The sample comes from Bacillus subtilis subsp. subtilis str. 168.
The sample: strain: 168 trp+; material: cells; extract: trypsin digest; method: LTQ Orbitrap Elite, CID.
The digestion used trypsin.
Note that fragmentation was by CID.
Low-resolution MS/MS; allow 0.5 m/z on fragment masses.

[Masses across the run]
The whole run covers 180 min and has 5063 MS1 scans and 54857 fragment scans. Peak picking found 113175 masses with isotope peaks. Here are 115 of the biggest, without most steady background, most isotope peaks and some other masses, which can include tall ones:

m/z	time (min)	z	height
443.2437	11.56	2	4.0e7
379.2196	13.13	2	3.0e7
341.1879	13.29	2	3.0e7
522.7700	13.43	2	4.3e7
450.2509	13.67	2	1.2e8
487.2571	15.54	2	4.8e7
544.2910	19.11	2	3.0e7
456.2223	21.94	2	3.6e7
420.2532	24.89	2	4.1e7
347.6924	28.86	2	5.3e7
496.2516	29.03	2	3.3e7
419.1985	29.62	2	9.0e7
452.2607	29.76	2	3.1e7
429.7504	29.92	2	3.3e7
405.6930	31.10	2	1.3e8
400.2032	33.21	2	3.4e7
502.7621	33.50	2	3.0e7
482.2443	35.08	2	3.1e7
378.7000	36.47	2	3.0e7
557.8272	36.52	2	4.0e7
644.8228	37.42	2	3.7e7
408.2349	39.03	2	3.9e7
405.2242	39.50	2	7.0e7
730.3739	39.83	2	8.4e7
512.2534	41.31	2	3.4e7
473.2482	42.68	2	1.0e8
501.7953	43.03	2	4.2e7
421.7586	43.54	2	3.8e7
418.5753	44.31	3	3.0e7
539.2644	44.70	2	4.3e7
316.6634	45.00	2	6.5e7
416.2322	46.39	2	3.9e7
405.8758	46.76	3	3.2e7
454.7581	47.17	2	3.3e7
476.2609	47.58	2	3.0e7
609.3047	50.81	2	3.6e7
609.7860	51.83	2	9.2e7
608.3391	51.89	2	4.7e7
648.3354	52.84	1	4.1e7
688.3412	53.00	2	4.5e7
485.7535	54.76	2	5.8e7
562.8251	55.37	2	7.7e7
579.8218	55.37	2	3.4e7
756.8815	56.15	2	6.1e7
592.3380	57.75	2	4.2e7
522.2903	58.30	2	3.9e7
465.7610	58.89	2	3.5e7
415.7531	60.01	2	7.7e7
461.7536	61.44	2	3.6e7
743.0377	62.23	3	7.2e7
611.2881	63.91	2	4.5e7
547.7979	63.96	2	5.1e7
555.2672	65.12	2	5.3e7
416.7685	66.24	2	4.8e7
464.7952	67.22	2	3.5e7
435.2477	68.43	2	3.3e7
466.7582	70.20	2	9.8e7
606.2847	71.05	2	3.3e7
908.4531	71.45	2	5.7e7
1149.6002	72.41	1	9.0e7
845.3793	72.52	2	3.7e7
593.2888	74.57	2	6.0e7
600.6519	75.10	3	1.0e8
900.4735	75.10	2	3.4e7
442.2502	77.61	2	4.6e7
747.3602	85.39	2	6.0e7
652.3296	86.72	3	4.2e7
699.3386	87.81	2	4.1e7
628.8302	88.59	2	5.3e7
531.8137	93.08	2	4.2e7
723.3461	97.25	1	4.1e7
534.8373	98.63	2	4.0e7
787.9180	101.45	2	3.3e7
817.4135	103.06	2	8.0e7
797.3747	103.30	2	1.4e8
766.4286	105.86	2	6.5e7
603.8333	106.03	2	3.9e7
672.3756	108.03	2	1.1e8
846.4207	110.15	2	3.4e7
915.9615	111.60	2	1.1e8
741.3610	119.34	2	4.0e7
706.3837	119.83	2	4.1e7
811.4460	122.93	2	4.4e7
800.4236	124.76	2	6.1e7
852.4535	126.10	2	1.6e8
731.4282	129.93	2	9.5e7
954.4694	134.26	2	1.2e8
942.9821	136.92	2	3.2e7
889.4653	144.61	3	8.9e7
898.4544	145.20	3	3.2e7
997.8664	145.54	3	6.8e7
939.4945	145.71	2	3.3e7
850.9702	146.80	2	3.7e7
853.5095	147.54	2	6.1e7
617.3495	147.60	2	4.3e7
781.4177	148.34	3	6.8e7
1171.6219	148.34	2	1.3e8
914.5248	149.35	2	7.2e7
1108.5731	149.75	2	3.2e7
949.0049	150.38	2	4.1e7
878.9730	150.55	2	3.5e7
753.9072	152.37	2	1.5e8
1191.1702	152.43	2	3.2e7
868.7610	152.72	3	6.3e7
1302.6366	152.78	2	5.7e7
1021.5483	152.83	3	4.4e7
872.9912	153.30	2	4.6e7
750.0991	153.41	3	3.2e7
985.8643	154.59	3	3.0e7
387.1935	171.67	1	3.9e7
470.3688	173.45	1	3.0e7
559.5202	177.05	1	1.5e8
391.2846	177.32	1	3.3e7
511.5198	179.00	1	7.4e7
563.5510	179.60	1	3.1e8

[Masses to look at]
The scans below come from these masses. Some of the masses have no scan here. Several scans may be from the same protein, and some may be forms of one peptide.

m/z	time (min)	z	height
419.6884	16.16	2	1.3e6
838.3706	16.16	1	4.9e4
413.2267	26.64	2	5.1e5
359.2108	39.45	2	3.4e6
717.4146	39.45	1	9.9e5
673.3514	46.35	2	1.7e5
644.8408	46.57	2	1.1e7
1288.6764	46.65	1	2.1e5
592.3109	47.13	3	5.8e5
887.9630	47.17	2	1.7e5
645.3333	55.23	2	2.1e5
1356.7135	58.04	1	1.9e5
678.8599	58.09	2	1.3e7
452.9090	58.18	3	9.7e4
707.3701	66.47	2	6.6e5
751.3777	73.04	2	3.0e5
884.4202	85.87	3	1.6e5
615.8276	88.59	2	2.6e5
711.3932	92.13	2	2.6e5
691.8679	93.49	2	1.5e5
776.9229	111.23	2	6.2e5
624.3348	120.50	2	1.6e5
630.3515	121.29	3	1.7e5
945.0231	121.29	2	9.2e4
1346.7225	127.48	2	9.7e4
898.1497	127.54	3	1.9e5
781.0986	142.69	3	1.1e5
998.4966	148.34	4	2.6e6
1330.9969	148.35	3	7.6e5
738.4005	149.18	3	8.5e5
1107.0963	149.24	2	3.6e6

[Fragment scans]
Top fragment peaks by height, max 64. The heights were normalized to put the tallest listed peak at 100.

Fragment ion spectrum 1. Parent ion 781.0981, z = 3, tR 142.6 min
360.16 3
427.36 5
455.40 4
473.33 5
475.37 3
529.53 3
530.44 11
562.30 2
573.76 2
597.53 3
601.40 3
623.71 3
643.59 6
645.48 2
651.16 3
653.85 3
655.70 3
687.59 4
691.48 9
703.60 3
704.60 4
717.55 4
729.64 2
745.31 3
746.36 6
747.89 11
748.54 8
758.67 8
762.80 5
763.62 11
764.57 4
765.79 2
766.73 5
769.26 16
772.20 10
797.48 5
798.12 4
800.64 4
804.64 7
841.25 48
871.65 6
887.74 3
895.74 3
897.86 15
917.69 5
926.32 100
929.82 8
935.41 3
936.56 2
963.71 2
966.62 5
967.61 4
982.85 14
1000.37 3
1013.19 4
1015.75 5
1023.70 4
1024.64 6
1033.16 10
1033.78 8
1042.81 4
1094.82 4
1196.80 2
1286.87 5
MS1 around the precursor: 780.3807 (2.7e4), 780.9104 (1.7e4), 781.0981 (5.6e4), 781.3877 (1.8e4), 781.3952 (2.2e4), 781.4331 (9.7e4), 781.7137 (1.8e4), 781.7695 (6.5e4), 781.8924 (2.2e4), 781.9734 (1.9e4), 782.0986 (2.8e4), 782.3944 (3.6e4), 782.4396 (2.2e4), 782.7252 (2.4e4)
Suggested sequence: EFTIGLSVSTLNNPFFVSLKK
Confidence in the match: 99%
From: Ribose import binding protein RbsB (rbsB, P36949)
Annotated peaks: y4+ 475.37, y10++ 597.53, y11++ 653.85, y13++ 747.89, y14++ 797.48, y15++ 841.25, y16++ 897.86, y17++ 926.32, y18++ 982.85, y19++ 1033.16, b3-H2O+ 360.16, b4-H2O+ 473.33, b5-H2O+ 530.44

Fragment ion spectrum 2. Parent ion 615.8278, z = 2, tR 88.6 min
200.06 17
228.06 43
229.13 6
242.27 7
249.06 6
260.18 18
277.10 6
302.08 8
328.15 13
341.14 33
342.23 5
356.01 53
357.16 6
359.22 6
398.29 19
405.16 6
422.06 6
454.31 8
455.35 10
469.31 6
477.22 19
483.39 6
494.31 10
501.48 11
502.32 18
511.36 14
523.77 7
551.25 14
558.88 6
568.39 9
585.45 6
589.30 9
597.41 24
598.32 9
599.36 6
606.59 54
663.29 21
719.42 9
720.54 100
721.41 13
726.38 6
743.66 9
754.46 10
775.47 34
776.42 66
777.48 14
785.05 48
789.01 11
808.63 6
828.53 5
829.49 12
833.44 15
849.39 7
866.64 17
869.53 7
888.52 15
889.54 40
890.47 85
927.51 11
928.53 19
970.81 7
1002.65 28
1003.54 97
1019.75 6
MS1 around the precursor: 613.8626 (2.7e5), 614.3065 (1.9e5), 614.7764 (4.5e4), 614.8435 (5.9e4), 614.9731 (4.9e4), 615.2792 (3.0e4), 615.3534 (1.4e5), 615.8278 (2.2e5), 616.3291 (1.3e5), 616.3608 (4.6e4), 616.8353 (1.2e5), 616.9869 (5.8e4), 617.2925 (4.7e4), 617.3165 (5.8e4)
Suggested sequence: [+57.0215]-AVIGLGWDTNK
Confidence in the match: 60%
From: Uncharacterized protein YceE (yceE, O34384), if the peptide is right
Annotated peaks: y4+ 477.22, y5+ 663.29, y6+ 720.54, y7+ 833.44, y8+ 890.47, y9+ 1003.54, y9++ 502.32, b2+ 228.06, b3+ 341.14, b4+ 398.29, b5+ 511.36, b6+ 568.39, b7+ 754.46, b8+ 869.53, a5+ 483.39, a7+ 726.38, precursor-H2O++ 606.59, y6+ iso1 721.41

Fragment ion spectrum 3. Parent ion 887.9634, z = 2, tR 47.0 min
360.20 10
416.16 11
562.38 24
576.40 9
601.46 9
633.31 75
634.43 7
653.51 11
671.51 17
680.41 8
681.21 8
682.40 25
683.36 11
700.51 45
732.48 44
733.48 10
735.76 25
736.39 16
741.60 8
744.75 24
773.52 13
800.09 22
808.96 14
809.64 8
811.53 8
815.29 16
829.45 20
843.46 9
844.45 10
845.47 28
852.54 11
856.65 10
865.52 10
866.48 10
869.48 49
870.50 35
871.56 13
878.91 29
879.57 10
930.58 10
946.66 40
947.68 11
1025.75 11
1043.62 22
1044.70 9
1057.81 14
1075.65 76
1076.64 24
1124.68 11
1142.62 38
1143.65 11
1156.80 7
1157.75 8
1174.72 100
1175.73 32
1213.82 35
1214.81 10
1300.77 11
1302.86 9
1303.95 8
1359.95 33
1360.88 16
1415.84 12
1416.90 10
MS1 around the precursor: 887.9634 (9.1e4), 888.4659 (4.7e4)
Suggested sequence: SAEQGKVETLVASDNVK
Confidence in the match: 99%
From: Ribose import binding protein RbsB (rbsB, P36949)
Annotated peaks: y3+ 360.20, y5+ 562.38, y6+ 633.31, y7+ 732.48, y8+ 845.47, y9+ 946.66, y10+ 1075.65, y11+ 1174.72, y12+ 1302.86, y13+ 1359.95, y13++ 680.41, y14++ 744.75, y15++ 808.96, y16++ 844.45, b4+ 416.16, b6+ 601.46, b7+ 700.51, b8+ 829.45, b9+ 930.58, b10+ 1043.62, b11+ 1142.62, b12+ 1213.82, b13+ 1300.77, b14+ 1415.84, y11-H2O+ 1156.80, y11-NH3+ 1157.75, b7-H2O+ 682.40, b8-H2O+ 811.53, b10-H2O+ 1025.75, b11-H2O+ 1124.68, precursor-H2O++ 878.91, y6+ iso1 634.43, y7+ iso1 733.48, y9+ iso1 947.68, b10+ iso1 1044.70, y10+ iso1 1076.64, b11+ iso1 1143.65, y11+ iso1 1175.73, b12+ iso1 1214.81, y12+ iso1 1303.95, y13+ iso1 1360.88, b14+ iso1 1416.90

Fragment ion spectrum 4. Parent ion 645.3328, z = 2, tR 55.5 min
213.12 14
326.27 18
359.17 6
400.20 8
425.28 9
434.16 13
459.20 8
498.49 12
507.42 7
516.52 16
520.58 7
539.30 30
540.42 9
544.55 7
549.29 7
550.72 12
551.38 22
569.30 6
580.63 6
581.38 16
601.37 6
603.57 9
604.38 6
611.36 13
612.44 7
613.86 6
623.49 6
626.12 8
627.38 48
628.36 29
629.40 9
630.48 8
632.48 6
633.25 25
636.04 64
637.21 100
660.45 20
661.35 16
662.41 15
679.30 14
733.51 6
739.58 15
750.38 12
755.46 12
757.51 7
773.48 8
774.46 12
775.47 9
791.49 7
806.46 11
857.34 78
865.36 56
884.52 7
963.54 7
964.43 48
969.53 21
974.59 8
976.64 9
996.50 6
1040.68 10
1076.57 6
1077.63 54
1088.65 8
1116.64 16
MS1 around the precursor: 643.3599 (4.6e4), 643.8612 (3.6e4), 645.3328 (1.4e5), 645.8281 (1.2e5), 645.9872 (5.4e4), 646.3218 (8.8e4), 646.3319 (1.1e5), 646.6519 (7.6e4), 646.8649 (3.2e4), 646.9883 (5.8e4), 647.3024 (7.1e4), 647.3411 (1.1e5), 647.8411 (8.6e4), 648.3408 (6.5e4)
Suggested sequence: VIIVDAQN[+0.9840]DSSK
Confidence in the match: 95%
From: Ribose import binding protein RbsB (rbsB, P36949)
Annotated peaks: y5+ 551.38, y6+ 679.30, y7+ 750.38, y8+ 865.36, y9+ 964.43, y10+ 1077.63, y10++ 539.30, b2+ 213.12, b3+ 326.27, b4+ 425.28, b6+ 611.36, b7+ 739.58, b9+ 969.53, precursor-H2O++ 636.04, precursor-NH3++ 637.21

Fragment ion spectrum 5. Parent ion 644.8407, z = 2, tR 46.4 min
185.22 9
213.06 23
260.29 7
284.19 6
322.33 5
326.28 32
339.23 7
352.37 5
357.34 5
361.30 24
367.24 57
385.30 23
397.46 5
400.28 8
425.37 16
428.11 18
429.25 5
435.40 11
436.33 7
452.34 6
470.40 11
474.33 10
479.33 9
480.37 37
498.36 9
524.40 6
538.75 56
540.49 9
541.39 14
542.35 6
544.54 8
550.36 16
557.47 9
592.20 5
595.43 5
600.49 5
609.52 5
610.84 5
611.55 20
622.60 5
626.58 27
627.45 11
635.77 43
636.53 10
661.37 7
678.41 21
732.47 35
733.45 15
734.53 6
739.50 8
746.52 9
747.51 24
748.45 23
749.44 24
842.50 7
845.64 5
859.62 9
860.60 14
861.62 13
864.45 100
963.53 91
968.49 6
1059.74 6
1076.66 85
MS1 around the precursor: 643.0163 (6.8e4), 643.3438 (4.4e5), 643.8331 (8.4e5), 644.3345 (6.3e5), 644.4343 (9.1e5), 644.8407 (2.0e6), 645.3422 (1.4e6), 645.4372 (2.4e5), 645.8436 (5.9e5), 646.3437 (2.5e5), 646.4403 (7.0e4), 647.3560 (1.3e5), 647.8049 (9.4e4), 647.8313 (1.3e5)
Relative to scan 4, the neutral mass is about 0.98 Da lighter. The peaks in common include that scan's b3+, b4+, b6+ and b7+.
Suggested sequence: VIIVDAQNDSSK
Confidence in the match: 99%
From: Ribose import binding protein RbsB (rbsB, P36949)
Annotated peaks: y4+ 436.33, y5+ 550.36, y6+ 678.41, y7+ 749.44, y8+ 864.45, y9+ 963.53, y10+ 1076.66, y10++ 538.75, y11++ 595.43, b3+ 326.28, b4+ 425.37, b5+ 540.49, b6+ 611.55, b7+ 739.50, b9+ 968.49, y6-NH3+ 661.37, a2+ 185.22, a4+ 397.46, precursor-H2O++ 635.77

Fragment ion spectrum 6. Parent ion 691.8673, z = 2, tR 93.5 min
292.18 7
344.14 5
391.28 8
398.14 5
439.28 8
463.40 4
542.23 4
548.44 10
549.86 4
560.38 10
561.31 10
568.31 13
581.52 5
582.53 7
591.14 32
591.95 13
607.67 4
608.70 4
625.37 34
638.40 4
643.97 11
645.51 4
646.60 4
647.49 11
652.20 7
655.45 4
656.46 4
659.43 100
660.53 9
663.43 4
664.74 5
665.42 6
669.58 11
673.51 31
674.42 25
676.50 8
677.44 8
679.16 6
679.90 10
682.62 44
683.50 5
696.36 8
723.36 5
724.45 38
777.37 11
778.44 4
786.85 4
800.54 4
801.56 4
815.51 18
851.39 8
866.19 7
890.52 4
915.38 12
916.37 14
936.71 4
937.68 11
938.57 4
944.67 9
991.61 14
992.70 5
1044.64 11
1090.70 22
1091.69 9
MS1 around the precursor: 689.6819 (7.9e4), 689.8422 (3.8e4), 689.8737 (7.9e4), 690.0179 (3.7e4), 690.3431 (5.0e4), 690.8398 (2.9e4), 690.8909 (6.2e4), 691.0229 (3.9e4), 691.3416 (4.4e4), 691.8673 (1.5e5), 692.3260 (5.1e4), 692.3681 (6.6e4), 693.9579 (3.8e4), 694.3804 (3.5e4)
Suggested sequence: [+26.0157]-VAELEGVPGASATR
Confidence in the match: 40%
From: Ribose import binding protein RbsB (rbsB, P36949), if the peptide is right
Annotated peaks: y7+ 659.43, y9+ 815.51, y10+ 944.67, b4+ 439.28, b5+ 568.31, b6+ 625.37, b7+ 724.45, precursor-H2O++ 682.62, y7+ iso1 660.53

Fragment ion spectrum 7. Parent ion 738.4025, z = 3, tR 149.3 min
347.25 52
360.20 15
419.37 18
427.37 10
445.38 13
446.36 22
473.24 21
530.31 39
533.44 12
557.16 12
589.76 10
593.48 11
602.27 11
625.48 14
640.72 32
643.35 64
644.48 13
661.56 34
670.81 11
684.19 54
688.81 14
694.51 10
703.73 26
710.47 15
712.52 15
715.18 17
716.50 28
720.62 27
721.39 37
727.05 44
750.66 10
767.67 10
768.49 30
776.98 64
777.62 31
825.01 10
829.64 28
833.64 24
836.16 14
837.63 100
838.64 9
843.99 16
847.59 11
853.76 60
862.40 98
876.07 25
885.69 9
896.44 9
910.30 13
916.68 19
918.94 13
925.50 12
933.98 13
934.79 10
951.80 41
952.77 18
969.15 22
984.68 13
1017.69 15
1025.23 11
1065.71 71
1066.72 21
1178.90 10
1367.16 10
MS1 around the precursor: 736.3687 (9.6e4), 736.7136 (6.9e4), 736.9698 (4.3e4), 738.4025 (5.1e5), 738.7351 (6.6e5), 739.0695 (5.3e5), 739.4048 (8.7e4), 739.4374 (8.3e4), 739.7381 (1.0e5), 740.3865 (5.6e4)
Compared with scan 1, this peptide measures about 128.09 Da lighter. Moved by the same mass, divided by the ion's charge: that scan's y4+ to 347.25 (y3+ here), y10++ to 533.44 (y9++ here), y13++ to 684.19 (y12++ here), y15++ to 776.98 (y14++ here), y16++ to 833.64 (y15++ here).
Suggested sequence: EFTIGLSVSTLNNPFFVSLK
Confidence in the match: 99%
From: Ribose import binding protein RbsB (rbsB, P36949)
Annotated peaks: y3+ 347.25, y4+ 446.36, y5+ 593.48, y7+ 837.63, y7++ 419.37, y8+ 951.80, y9+ 1065.71, y9++ 533.44, y10+ 1178.90, y11++ 640.72, y12++ 684.19, y14++ 776.98, y15++ 833.64, y16++ 862.40, y17++ 918.94, b6+ 661.56, b8+ 847.59, b17++ 933.98, b3-H2O+ 360.20, b5-H2O+ 530.31, b8-H2O+ 829.64, b9-H2O+ 916.68, b10-H2O+ 1017.69, b19-H2O++ 1025.23, y7+ iso1 838.64, y8+ iso1 952.77, y9+ iso1 1066.72

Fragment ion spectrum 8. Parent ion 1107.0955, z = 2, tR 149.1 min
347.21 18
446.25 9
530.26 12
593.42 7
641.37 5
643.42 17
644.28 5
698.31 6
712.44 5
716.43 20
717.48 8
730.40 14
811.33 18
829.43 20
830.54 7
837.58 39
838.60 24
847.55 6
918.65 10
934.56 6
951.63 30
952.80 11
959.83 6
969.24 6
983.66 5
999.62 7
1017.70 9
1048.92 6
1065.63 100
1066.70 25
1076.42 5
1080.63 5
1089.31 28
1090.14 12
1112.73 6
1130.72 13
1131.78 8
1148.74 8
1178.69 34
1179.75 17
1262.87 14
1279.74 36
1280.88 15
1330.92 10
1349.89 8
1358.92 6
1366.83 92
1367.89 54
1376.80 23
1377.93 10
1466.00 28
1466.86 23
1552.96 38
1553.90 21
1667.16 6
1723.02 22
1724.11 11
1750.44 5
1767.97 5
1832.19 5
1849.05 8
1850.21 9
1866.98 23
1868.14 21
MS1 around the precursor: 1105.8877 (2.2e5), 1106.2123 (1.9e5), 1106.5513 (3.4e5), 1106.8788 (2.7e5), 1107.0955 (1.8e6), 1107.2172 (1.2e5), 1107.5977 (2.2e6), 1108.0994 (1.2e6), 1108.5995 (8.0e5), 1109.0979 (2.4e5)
Same neutral mass as scan 7, in a different charge state and at about the same time. The peaks in common include that scan's y3+, y4+, y5+, y7+, y8+, y9+, y10+ and y17++.
Suggested sequence: EFTIGLSVSTLNNPFFVSLK
Confidence in the match: 99%
From: Ribose import binding protein RbsB (rbsB, P36949)
Annotated peaks: y3+ 347.21, y4+ 446.25, y5+ 593.42, y7+ 837.58, y8+ 951.63, y9+ 1065.63, y10+ 1178.69, y11+ 1279.74, y12+ 1366.83, y13+ 1466.00, y14+ 1552.96, y16+ 1723.02, y17++ 918.65, y18++ 969.24, b8+ 847.55, b11+ 1148.74, b12+ 1262.87, b13+ 1376.80, b16+ 1767.97, b17+ 1866.98, y12-NH3+ 1349.89, b5-H2O+ 530.26, b6-H2O+ 643.42, b7-H2O+ 730.40, b8-H2O+ 829.43, b10-H2O+ 1017.70, b11-H2O+ 1130.72, b17-H2O+ 1849.05, b6-H2O+ iso1 644.28, y7+ iso1 838.60, y8+ iso1 952.80, y9+ iso1 1066.70, b11-H2O+ iso1 1131.78, y10+ iso1 1179.75, y11+ iso1 1280.88, y12+ iso1 1367.89, b13+ iso1 1377.93, y13+ iso1 1466.86, y14+ iso1 1553.90, y16+ iso1 1724.11, b17-H2O+ iso1 1850.21, b17+ iso1 1868.14

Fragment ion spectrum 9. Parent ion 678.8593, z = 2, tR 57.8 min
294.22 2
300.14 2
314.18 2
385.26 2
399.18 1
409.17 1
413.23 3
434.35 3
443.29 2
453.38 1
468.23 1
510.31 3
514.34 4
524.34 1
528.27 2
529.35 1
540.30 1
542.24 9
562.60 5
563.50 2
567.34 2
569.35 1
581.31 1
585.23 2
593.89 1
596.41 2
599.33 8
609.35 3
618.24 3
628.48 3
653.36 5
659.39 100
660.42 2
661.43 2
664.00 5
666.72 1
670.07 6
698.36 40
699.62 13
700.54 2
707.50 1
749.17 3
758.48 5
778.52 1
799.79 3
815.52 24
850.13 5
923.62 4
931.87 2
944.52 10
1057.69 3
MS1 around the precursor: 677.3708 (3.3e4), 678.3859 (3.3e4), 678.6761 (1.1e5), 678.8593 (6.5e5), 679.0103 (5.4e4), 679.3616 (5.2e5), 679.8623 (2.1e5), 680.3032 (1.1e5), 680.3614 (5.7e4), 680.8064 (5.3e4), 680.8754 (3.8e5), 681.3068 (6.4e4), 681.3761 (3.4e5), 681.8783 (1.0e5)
Suggested sequence: VAELEGVPGASATR
Confidence in the match: 99%
From: Ribose import binding protein RbsB (rbsB, P36949)
Annotated peaks: y4+ 434.35, y7+ 659.39, y8+ 758.48, y9+ 815.52, y10+ 944.52, y11+ 1057.69, b4+ 413.23, b5+ 542.24, b6+ 599.33, b7+ 698.36, b10+ 923.62, a4+ 385.26, a5+ 514.34, precursor-H2O++ 670.07, y7+ iso1 660.42

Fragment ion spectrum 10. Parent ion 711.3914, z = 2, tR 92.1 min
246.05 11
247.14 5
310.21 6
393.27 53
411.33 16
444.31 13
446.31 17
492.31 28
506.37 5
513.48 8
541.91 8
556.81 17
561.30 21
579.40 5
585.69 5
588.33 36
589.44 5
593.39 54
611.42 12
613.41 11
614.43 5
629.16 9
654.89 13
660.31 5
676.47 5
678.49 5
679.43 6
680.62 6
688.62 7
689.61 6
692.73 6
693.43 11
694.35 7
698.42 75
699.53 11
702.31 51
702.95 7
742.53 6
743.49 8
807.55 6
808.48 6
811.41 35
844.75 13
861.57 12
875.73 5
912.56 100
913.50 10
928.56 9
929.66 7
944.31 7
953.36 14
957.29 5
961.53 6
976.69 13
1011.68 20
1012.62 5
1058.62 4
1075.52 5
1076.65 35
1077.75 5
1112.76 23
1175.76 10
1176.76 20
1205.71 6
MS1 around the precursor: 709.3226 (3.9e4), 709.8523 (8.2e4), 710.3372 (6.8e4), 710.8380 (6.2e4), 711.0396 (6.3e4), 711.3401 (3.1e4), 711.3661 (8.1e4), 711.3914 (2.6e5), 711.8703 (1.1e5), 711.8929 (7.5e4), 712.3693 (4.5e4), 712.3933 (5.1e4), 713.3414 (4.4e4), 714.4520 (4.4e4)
Suggested sequence: [+26.0157]-IGITVTIHDAEAR
Confidence in the match: 65%
From: Uncharacterized protein YceE (yceE, O34384), if the peptide is right
Annotated peaks: y4+ 446.31, y5+ 561.30, y6+ 698.42, y7+ 811.41, y8+ 912.56, y9+ 1011.68, y9++ 506.37, y10+ 1112.76, y10++ 556.81, y11++ 613.41, b3+ 310.21, b4+ 411.33, b6+ 611.42, b8+ 861.57, b9+ 976.69, b11+ 1176.76, b4-H2O+ 393.27, b5-H2O+ 492.31, b6-H2O+ 593.39, precursor-H2O++ 702.31, y6+ iso1 699.53, y8+ iso1 913.50, y9+ iso1 1012.62

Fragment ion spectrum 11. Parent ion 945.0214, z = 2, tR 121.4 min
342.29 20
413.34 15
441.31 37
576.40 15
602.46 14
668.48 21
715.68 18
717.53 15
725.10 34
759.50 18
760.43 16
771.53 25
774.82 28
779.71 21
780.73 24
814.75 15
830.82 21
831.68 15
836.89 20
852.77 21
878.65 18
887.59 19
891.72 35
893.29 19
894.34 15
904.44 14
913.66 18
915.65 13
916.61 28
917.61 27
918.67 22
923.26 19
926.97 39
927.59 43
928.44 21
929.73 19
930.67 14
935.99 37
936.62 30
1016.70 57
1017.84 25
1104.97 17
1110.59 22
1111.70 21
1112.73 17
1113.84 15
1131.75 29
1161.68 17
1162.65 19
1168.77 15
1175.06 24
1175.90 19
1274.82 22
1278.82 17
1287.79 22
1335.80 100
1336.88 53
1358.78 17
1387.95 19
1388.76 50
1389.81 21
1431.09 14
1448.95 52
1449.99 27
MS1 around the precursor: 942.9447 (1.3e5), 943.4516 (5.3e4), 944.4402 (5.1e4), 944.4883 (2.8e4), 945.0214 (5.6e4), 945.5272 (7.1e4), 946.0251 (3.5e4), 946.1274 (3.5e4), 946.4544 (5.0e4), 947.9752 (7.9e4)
Suggested sequence: DILVIGFDGNKDALASIK
Confidence in the match: 99%
From: Ribose import binding protein RbsB (rbsB, P36949)
Annotated peaks: y6+ 602.46, y7+ 717.53, y10+ 1016.70, y11+ 1131.75, y12+ 1278.82, y13+ 1335.80, y13++ 668.48, y14+ 1448.95, y14++ 725.10, y15++ 774.82, y17++ 887.59, b3+ 342.29, b4+ 441.31, b12+ 1287.79, b13+ 1358.78, a4+ 413.34, precursor-H2O++ 935.99, y10+ iso1 1017.84, y13+ iso1 1336.88, y14+ iso1 1449.99

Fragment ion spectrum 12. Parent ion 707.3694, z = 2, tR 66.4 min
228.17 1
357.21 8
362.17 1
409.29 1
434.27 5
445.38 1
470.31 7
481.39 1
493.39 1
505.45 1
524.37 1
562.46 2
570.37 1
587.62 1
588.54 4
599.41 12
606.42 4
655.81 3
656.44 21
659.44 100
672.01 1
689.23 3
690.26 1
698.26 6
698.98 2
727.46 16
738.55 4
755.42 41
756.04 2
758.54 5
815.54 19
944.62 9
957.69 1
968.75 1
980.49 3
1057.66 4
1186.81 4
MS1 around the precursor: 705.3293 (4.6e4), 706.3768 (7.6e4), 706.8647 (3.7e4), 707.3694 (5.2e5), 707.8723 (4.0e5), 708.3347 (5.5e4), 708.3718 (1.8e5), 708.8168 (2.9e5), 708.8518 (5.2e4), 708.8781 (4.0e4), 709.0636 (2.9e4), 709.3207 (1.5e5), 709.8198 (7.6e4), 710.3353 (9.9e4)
Against scan 9, this peptide measures about 57.02 Da heavier. The peaks in common include that scan's y4+, y7+, y8+, y9+, y10+ and y11+. Shifted by that mass: scan 9's b4+ to 470.31, b5+ to 599.41, b6+ to 656.44, b7+ to 755.42, b10+ to 980.49.
Suggested sequence: [+57.0215]-VAELEGVPGASATR
Confidence in the match: 75%
From: Ribose import binding protein RbsB (rbsB, P36949), if the peptide is right
Annotated peaks: y4+ 434.27, y5+ 505.45, y6+ 562.46, y7+ 659.44, y8+ 758.54, y9+ 815.54, y10+ 944.62, y11+ 1057.66, y12+ 1186.81, b3+ 357.21, b4+ 470.31, b5+ 599.41, b6+ 656.44, b7+ 755.42, b10+ 980.49, b7-NH3+ 738.55, a7+ 727.46

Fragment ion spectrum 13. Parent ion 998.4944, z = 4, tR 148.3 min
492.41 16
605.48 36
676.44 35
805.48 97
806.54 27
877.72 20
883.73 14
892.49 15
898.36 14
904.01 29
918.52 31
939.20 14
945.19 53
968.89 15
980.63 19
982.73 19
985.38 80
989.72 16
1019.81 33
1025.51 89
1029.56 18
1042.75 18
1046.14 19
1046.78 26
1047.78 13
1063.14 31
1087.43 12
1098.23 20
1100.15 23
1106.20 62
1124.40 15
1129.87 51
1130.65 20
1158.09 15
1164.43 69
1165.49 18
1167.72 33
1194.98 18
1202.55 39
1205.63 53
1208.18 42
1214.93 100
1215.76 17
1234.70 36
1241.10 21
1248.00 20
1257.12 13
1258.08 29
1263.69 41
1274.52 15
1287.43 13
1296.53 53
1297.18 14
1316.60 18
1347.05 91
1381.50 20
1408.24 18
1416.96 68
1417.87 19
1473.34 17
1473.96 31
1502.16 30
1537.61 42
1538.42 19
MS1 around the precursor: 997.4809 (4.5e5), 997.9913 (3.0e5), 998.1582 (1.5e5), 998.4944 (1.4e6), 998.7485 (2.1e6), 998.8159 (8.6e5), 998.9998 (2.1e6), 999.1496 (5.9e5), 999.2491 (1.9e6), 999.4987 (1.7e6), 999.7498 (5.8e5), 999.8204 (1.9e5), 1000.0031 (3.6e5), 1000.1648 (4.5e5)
Suggested sequence: GLTVMENLLQGHPDIQAVFAHNDEMALGALEAINSSGK
Confidence in the match: 90%
From: Ribose import binding protein RbsB (rbsB, P36949)
Annotated peaks: y5+ 492.41, y6+ 605.48, y7+ 676.44, y8+ 805.48, y9+ 918.52, y10+ 989.72, y11+ 1046.78, y21++ 1087.43, y36+++ 1274.52, b24+++ 877.72, b25++ 1381.50, b26++ 1416.96, b26+++ 945.19, b27++ 1473.34, b27+++ 982.73, b28++ 1502.16, b29++ 1537.61, b29+++ 1025.51, b30+++ 1063.14, b31+++ 1106.20, b32+++ 1129.87, b34+++ 1205.63, b36+++ 1263.69, y8+ iso1 806.54, y11+ iso1 1047.78

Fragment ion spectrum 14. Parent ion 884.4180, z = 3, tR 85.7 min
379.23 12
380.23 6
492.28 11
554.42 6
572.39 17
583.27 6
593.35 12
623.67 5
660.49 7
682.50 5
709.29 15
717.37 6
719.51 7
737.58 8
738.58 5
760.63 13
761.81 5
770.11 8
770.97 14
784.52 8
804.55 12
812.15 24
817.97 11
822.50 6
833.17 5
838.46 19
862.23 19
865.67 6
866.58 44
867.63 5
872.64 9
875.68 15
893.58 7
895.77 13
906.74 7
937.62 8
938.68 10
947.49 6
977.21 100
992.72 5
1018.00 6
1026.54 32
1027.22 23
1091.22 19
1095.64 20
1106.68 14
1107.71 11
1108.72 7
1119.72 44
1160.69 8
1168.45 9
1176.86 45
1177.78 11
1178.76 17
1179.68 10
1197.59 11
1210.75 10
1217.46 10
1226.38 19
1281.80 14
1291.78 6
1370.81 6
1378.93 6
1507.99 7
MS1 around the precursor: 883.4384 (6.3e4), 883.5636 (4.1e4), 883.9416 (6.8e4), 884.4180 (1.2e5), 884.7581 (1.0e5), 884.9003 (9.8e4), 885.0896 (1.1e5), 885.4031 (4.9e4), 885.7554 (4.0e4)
Suggested sequence: AEVNGEVYNGVC[+57.0215]NIGYKPTFYEK
Confidence in the match: 99%
From: Bifunctional riboflavin kinase/FMN adenylyltransferase (ribC, P54575)
Annotated peaks: y6+ 784.52, y14++ 838.46, y15++ 895.77, y16++ 977.21, y17++ 1026.54, y18++ 1091.22, y19++ 1119.72, y20++ 1176.86, y21++ 1226.38, y21+++ 817.97, b8+ 862.23, y22-H2O++ 1281.80, b6-NH3+ 583.27, y12++ or b14++ 760.63

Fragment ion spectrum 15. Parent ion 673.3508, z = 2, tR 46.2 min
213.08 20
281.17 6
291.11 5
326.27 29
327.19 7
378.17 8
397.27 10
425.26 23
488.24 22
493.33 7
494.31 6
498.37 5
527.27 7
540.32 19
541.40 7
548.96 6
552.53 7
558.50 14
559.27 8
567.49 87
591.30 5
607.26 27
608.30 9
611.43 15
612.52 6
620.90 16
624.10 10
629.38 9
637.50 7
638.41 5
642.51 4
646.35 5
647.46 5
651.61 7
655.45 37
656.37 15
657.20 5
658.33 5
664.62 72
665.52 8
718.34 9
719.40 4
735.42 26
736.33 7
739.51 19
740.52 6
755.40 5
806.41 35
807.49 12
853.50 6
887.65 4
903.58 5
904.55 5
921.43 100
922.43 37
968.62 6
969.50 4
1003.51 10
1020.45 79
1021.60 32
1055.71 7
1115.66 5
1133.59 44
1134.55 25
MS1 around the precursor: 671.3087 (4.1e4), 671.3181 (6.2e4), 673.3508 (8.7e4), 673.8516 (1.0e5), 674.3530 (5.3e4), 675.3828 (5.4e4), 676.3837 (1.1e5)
Suggested sequence: unassigned

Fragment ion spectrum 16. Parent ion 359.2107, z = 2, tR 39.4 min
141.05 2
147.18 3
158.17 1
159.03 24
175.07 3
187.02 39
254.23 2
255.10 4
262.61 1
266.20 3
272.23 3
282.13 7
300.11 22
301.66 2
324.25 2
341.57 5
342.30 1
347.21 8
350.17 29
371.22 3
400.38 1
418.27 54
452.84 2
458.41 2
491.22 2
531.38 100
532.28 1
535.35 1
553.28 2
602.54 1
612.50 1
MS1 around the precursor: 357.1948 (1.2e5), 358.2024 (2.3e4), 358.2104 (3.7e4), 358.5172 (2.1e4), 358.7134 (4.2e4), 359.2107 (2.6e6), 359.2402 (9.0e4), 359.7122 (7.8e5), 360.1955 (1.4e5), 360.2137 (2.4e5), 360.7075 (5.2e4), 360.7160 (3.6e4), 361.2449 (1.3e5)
Suggested sequence: DALASIK
Confidence in the match: 99%
From: Ribose import binding protein RbsB (rbsB, P36949)
Annotated peaks: y1+ 147.18, y3+ 347.21, y4+ 418.27, y5+ 531.38, y5++ 266.20, b2+ 187.02, b3+ 300.11, b4+ 371.22, b3-H2O+ 282.13, b6-H2O+ 553.28, a2+ 159.03, a3+ 272.23, precursor-H2O++ 350.17, y5+ iso1 532.28

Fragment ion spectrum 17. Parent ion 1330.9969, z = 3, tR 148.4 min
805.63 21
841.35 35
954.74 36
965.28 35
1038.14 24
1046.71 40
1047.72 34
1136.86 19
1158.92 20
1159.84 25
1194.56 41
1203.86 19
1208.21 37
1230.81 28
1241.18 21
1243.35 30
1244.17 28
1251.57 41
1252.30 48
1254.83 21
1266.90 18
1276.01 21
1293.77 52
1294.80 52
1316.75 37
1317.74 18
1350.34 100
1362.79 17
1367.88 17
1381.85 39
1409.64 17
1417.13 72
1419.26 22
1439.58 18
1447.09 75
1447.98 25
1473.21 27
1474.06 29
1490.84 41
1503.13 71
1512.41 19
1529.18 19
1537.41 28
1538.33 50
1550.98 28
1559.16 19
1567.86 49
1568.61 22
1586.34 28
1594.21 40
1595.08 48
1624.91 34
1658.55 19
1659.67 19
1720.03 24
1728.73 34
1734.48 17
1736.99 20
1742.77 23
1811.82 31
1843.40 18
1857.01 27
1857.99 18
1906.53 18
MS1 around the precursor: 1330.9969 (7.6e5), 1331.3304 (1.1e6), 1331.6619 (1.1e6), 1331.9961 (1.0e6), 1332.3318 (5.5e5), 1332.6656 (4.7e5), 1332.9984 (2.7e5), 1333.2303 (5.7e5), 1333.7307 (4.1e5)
The same neutral mass as scan 13, at another charge and at about the same time. The peaks in common include that scan's b26++, b27++, b29++, y8+ and y11+.
Suggested sequence: GLTVMENLLQGHPDIQAVFAHNDEMALGALEAINSSGK
Confidence in the match: 90%
From: Ribose import binding protein RbsB (rbsB, P36949)
Annotated peaks: y8+ 805.63, y11+ 1046.71, y12+ 1159.84, y13+ 1230.81, y15+ 1490.84, y17+ 1720.03, y18+ 1857.01, y20++ 1038.14, y28++ 1447.09, b12+ 1293.77, b21++ 1136.86, b23++ 1251.57, b26++ 1417.13, b27++ 1473.21, b29++ 1537.41, b30++ 1594.21, b31++ 1658.55, a13+ 1362.79, y11+ iso1 1047.72, b12+ iso1 1294.80, y18+ iso1 1857.99

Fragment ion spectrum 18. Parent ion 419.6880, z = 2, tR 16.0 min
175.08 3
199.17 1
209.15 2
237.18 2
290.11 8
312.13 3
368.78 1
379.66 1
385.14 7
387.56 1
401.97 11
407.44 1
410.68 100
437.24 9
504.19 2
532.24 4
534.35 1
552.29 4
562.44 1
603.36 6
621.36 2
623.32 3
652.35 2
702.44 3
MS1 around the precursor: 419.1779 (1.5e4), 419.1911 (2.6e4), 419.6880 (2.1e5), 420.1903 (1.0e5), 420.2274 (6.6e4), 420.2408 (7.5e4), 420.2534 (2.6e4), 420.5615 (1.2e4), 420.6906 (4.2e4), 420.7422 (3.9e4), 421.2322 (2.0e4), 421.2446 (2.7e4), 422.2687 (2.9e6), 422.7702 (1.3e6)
Suggested sequence: QSADFDR
Confidence in the match: 99%
From: Ribose import binding protein RbsB (rbsB, P36949)
Annotated peaks: y1+ 175.08, y2+ 290.11, y3+ 437.24, y4+ 552.29, y5+ 623.32, y5++ 312.13, b4+ 401.97, b4-NH3+ 385.14, b5-NH3+ 532.24, precursor-H2O++ 410.68

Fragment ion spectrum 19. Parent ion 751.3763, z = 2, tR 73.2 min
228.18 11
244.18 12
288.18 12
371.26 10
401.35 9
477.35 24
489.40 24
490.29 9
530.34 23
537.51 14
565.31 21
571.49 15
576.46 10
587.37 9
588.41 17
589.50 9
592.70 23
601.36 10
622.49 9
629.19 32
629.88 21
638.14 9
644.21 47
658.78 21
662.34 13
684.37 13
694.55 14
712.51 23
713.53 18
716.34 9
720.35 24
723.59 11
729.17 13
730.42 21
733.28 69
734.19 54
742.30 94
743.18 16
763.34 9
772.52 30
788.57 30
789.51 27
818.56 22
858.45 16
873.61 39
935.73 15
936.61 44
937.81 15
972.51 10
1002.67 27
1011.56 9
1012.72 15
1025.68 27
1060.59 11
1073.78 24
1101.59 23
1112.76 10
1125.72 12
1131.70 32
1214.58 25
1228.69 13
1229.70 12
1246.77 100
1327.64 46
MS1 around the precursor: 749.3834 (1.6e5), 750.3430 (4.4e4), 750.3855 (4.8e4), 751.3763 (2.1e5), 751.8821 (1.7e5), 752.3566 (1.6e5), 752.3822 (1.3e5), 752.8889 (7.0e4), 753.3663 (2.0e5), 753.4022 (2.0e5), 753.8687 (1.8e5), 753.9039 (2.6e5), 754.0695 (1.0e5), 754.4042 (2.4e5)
Suggested sequence: [+57.0215]-VVDEETQNELLR
Confidence in the match: 75%
From: Uncharacterized protein YceE (yceE, O34384), if the peptide is right
Annotated peaks: y2+ 288.18, y3+ 401.35, y4+ 530.34, y5+ 644.21, y6+ 772.52, y7+ 873.61, y8+ 1002.67, y9+ 1131.70, y10+ 1246.77, b3+ 371.26, b5+ 629.19, b6+ 730.42, b7+ 858.45, b8+ 972.51, b9+ 1101.59, b10+ 1214.58, b11+ 1327.64, y10-H2O+ 1228.69, b6-H2O+ 712.51, a2+ 228.18, a5+ 601.36, precursor-H2O++ 742.30

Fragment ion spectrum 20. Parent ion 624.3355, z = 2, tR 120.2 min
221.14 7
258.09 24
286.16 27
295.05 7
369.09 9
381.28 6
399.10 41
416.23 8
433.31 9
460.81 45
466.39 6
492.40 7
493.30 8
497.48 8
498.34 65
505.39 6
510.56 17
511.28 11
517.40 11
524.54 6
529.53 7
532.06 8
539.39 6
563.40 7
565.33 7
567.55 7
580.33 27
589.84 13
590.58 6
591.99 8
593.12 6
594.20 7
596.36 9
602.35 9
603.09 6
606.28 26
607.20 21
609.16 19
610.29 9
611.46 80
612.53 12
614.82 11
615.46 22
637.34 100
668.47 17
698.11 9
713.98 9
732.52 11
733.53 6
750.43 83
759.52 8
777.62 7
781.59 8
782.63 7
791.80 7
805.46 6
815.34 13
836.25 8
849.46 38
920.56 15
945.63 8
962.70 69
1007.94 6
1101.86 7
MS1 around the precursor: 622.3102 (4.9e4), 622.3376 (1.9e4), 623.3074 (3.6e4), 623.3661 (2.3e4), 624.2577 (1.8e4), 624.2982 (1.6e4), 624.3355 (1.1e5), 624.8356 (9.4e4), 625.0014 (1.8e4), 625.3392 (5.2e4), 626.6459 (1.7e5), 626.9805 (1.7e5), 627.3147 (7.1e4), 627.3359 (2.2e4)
Suggested sequence: [+57.0215]-DILVIGFDGNK
Confidence in the match: 70%
From: Ribose import binding protein RbsB (rbsB, P36949), if the peptide is right
Annotated peaks: y4+ 433.31, y5+ 580.33, y6+ 637.34, y7+ 750.43, y8+ 849.46, y9+ 962.70, b2+ 286.16, b3+ 399.10, b4+ 498.34, b5+ 611.46, b6+ 668.47, b3-H2O+ 381.28, a2+ 258.09, y4-NH3+ or y8-H2O++ 416.23, precursor-H2O++ 615.46, b5+ iso1 612.53

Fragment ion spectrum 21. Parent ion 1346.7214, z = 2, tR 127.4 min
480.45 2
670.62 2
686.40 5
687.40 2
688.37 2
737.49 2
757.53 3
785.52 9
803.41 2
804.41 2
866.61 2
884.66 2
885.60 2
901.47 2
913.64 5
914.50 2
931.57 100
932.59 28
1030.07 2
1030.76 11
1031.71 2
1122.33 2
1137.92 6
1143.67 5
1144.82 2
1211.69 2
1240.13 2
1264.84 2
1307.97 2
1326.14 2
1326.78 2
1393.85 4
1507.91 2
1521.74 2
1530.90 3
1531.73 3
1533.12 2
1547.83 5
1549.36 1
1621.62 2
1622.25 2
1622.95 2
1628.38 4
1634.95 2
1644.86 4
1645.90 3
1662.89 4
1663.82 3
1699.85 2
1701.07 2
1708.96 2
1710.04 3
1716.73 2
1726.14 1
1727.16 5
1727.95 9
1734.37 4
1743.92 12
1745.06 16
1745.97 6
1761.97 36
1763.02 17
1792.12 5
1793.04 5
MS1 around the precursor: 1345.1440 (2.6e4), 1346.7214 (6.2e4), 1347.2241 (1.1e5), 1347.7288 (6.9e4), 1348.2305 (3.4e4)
Suggested sequence: TIGFPTANVGLNNSYIVPPTGVYAVK
Confidence in the match: 90%
From: Bifunctional riboflavin kinase/FMN adenylyltransferase (ribC, P54575)
Annotated peaks: y4+ 480.45, y7+ 737.49, y9+ 931.57, y10+ 1030.76, y11+ 1143.67, y13+ 1393.85, y14+ 1507.91, y17+ 1792.12, b9+ 901.47, b16+ 1662.89, b17+ 1761.97, y9-H2O+ 913.64, b8-NH3+ 785.52, b16-H2O+ 1644.86, b17-H2O+ 1743.92, b17-NH3+ 1745.06, y9+ iso1 932.59, y10+ iso1 1031.71, y11+ iso1 1144.82, b16+ iso1 1663.82, b17-NH3+ iso1 1745.97, b17+ iso1 1763.02, y17+ iso1 1793.04

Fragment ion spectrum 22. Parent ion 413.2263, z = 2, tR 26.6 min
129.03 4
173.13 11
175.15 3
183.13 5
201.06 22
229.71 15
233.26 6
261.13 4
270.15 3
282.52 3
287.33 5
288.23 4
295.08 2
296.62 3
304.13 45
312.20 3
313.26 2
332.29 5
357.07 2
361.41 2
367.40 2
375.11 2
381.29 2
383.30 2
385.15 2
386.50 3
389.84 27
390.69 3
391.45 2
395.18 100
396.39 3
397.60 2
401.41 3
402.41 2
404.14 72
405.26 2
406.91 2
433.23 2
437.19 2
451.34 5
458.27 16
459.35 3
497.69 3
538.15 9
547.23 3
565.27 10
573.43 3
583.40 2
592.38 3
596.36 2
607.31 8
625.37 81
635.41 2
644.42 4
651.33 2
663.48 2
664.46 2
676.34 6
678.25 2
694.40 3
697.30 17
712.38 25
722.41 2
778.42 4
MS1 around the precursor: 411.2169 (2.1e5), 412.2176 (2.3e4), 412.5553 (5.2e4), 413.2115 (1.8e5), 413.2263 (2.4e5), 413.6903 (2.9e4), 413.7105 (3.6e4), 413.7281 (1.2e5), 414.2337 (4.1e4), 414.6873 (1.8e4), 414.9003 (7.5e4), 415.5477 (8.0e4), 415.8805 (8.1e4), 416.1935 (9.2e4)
Suggested sequence: ISSSYIR
Confidence in the match: 99%
From: Bifunctional riboflavin kinase/FMN adenylyltransferase (ribC, P54575)
Annotated peaks: y1+ 175.15, y3+ 451.34, y5+ 625.37, y6+ 712.38, b2+ 201.06, y5-H2O+ 607.31, y6-H2O+ 694.40, b2-H2O+ 183.13, a2+ 173.13, b5+ or y4+ 538.15, precursor-H2O++ 404.14

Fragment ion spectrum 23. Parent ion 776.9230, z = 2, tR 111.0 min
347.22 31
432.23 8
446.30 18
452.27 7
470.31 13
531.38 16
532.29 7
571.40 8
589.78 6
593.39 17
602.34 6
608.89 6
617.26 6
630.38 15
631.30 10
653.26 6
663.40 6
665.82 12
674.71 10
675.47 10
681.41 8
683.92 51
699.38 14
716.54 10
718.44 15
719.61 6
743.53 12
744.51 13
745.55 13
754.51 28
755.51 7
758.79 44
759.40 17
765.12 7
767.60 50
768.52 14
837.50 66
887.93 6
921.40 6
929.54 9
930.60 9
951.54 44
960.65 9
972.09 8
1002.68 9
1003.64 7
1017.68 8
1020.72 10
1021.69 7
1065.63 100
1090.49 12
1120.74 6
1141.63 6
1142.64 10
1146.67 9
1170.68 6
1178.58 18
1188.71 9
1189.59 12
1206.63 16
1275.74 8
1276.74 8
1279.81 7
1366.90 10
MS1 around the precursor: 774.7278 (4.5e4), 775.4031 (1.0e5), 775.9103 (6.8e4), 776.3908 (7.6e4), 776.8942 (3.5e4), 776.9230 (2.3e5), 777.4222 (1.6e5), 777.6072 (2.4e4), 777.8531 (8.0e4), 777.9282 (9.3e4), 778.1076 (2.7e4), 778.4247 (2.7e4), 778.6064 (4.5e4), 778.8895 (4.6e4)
Compared with scan 8, this peptide measures about 660.34 Da lighter. The peaks in common include scan 8's y3+, y4+, y5+, y7+, y8+, y9+, y10+ and y11+. Moved by the same mass: scan 8's b12+ to 602.34 (b6+ here), b17+ to 1206.63 (b11+ here).
Suggested sequence: SVSTLNNPFFVSLK
Confidence in the match: 99%
From: Ribose import binding protein RbsB (rbsB, P36949)
Annotated peaks: y3+ 347.22, y4+ 446.30, y5+ 593.39, y7+ 837.50, y8+ 951.54, y9+ 1065.63, y10+ 1178.58, y10++ 589.78, y11+ 1279.81, y12++ 683.92, b6+ 602.34, b11+ 1206.63, b5-H2O+ 470.31, b7-NH3+ 699.38, b10-NH3+ 1090.49, b11-H2O+ 1188.71, b11-NH3+ 1189.59, b12-H2O+ 1275.74, precursor-H2O++ 767.60

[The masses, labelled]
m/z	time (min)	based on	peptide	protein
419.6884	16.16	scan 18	QSADFDR	rbsB
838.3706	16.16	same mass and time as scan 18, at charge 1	QSADFDR	rbsB
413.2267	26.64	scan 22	ISSSYIR	ribC
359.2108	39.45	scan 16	DALASIK	rbsB
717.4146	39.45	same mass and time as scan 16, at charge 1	DALASIK	rbsB
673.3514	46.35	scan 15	not assigned	-
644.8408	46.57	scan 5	VIIVDAQNDSSK	rbsB
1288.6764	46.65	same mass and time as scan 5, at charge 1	VIIVDAQNDSSK	rbsB
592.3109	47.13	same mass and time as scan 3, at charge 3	SAEQGKVETLVASDNVK	rbsB
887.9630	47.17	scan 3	SAEQGKVETLVASDNVK	rbsB
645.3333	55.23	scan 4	VIIVDAQN[+0.9840]DSSK	rbsB
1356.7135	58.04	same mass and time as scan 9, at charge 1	VAELEGVPGASATR	rbsB
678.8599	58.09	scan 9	VAELEGVPGASATR	rbsB
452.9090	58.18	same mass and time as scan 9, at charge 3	VAELEGVPGASATR	rbsB
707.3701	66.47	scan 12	[+57.0215]-VAELEGVPGASATR (uncertain)	rbsB, if the peptide is right
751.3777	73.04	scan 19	[+57.0215]-VVDEETQNELLR (uncertain)	yceE, if the peptide is right
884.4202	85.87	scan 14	AEVNGEVYNGVC[+57.0215]NIGYKPTFYEK	ribC
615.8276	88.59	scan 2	[+57.0215]-AVIGLGWDTNK (uncertain)	yceE, if the peptide is right
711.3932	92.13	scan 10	[+26.0157]-IGITVTIHDAEAR (uncertain)	yceE, if the peptide is right
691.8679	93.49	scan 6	[+26.0157]-VAELEGVPGASATR (only a guess)	rbsB, if the peptide is right
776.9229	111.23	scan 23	SVSTLNNPFFVSLK	rbsB
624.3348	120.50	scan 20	[+57.0215]-DILVIGFDGNK (uncertain)	rbsB, if the peptide is right
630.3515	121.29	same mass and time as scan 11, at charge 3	DILVIGFDGNKDALASIK	rbsB
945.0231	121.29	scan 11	DILVIGFDGNKDALASIK	rbsB
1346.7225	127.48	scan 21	TIGFPTANVGLNNSYIVPPTGVYAVK	ribC
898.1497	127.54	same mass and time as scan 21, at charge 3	TIGFPTANVGLNNSYIVPPTGVYAVK	ribC
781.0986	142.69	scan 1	EFTIGLSVSTLNNPFFVSLKK	rbsB
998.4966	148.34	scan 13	GLTVMENLLQGHPDIQAVFAHNDEMALGALEAINSSGK	rbsB
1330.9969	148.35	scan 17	GLTVMENLLQGHPDIQAVFAHNDEMALGALEAINSSGK	rbsB
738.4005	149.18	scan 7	EFTIGLSVSTLNNPFFVSLK	rbsB
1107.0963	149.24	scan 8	EFTIGLSVSTLNNPFFVSLK	rbsB

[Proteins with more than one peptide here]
- Scans 1, 3, 4, 5, 7, 8, 9, 11, 13, 16, 17, 18 and 23: 10 peptides of Ribose import binding protein RbsB (rbsB, P36949). These scans cover residues 37-57, 70-81, 127-143, 162-175, 195-201 and 204-259 of its 305 residues. Scans 6, 12 and 20 may belong here too.
- Scans 14, 21 and 22: 3 peptides of Bifunctional riboflavin kinase/FMN adenylyltransferase (ribC, P54575). These scans cover residues 165-171 and 205-253 of its 316 residues.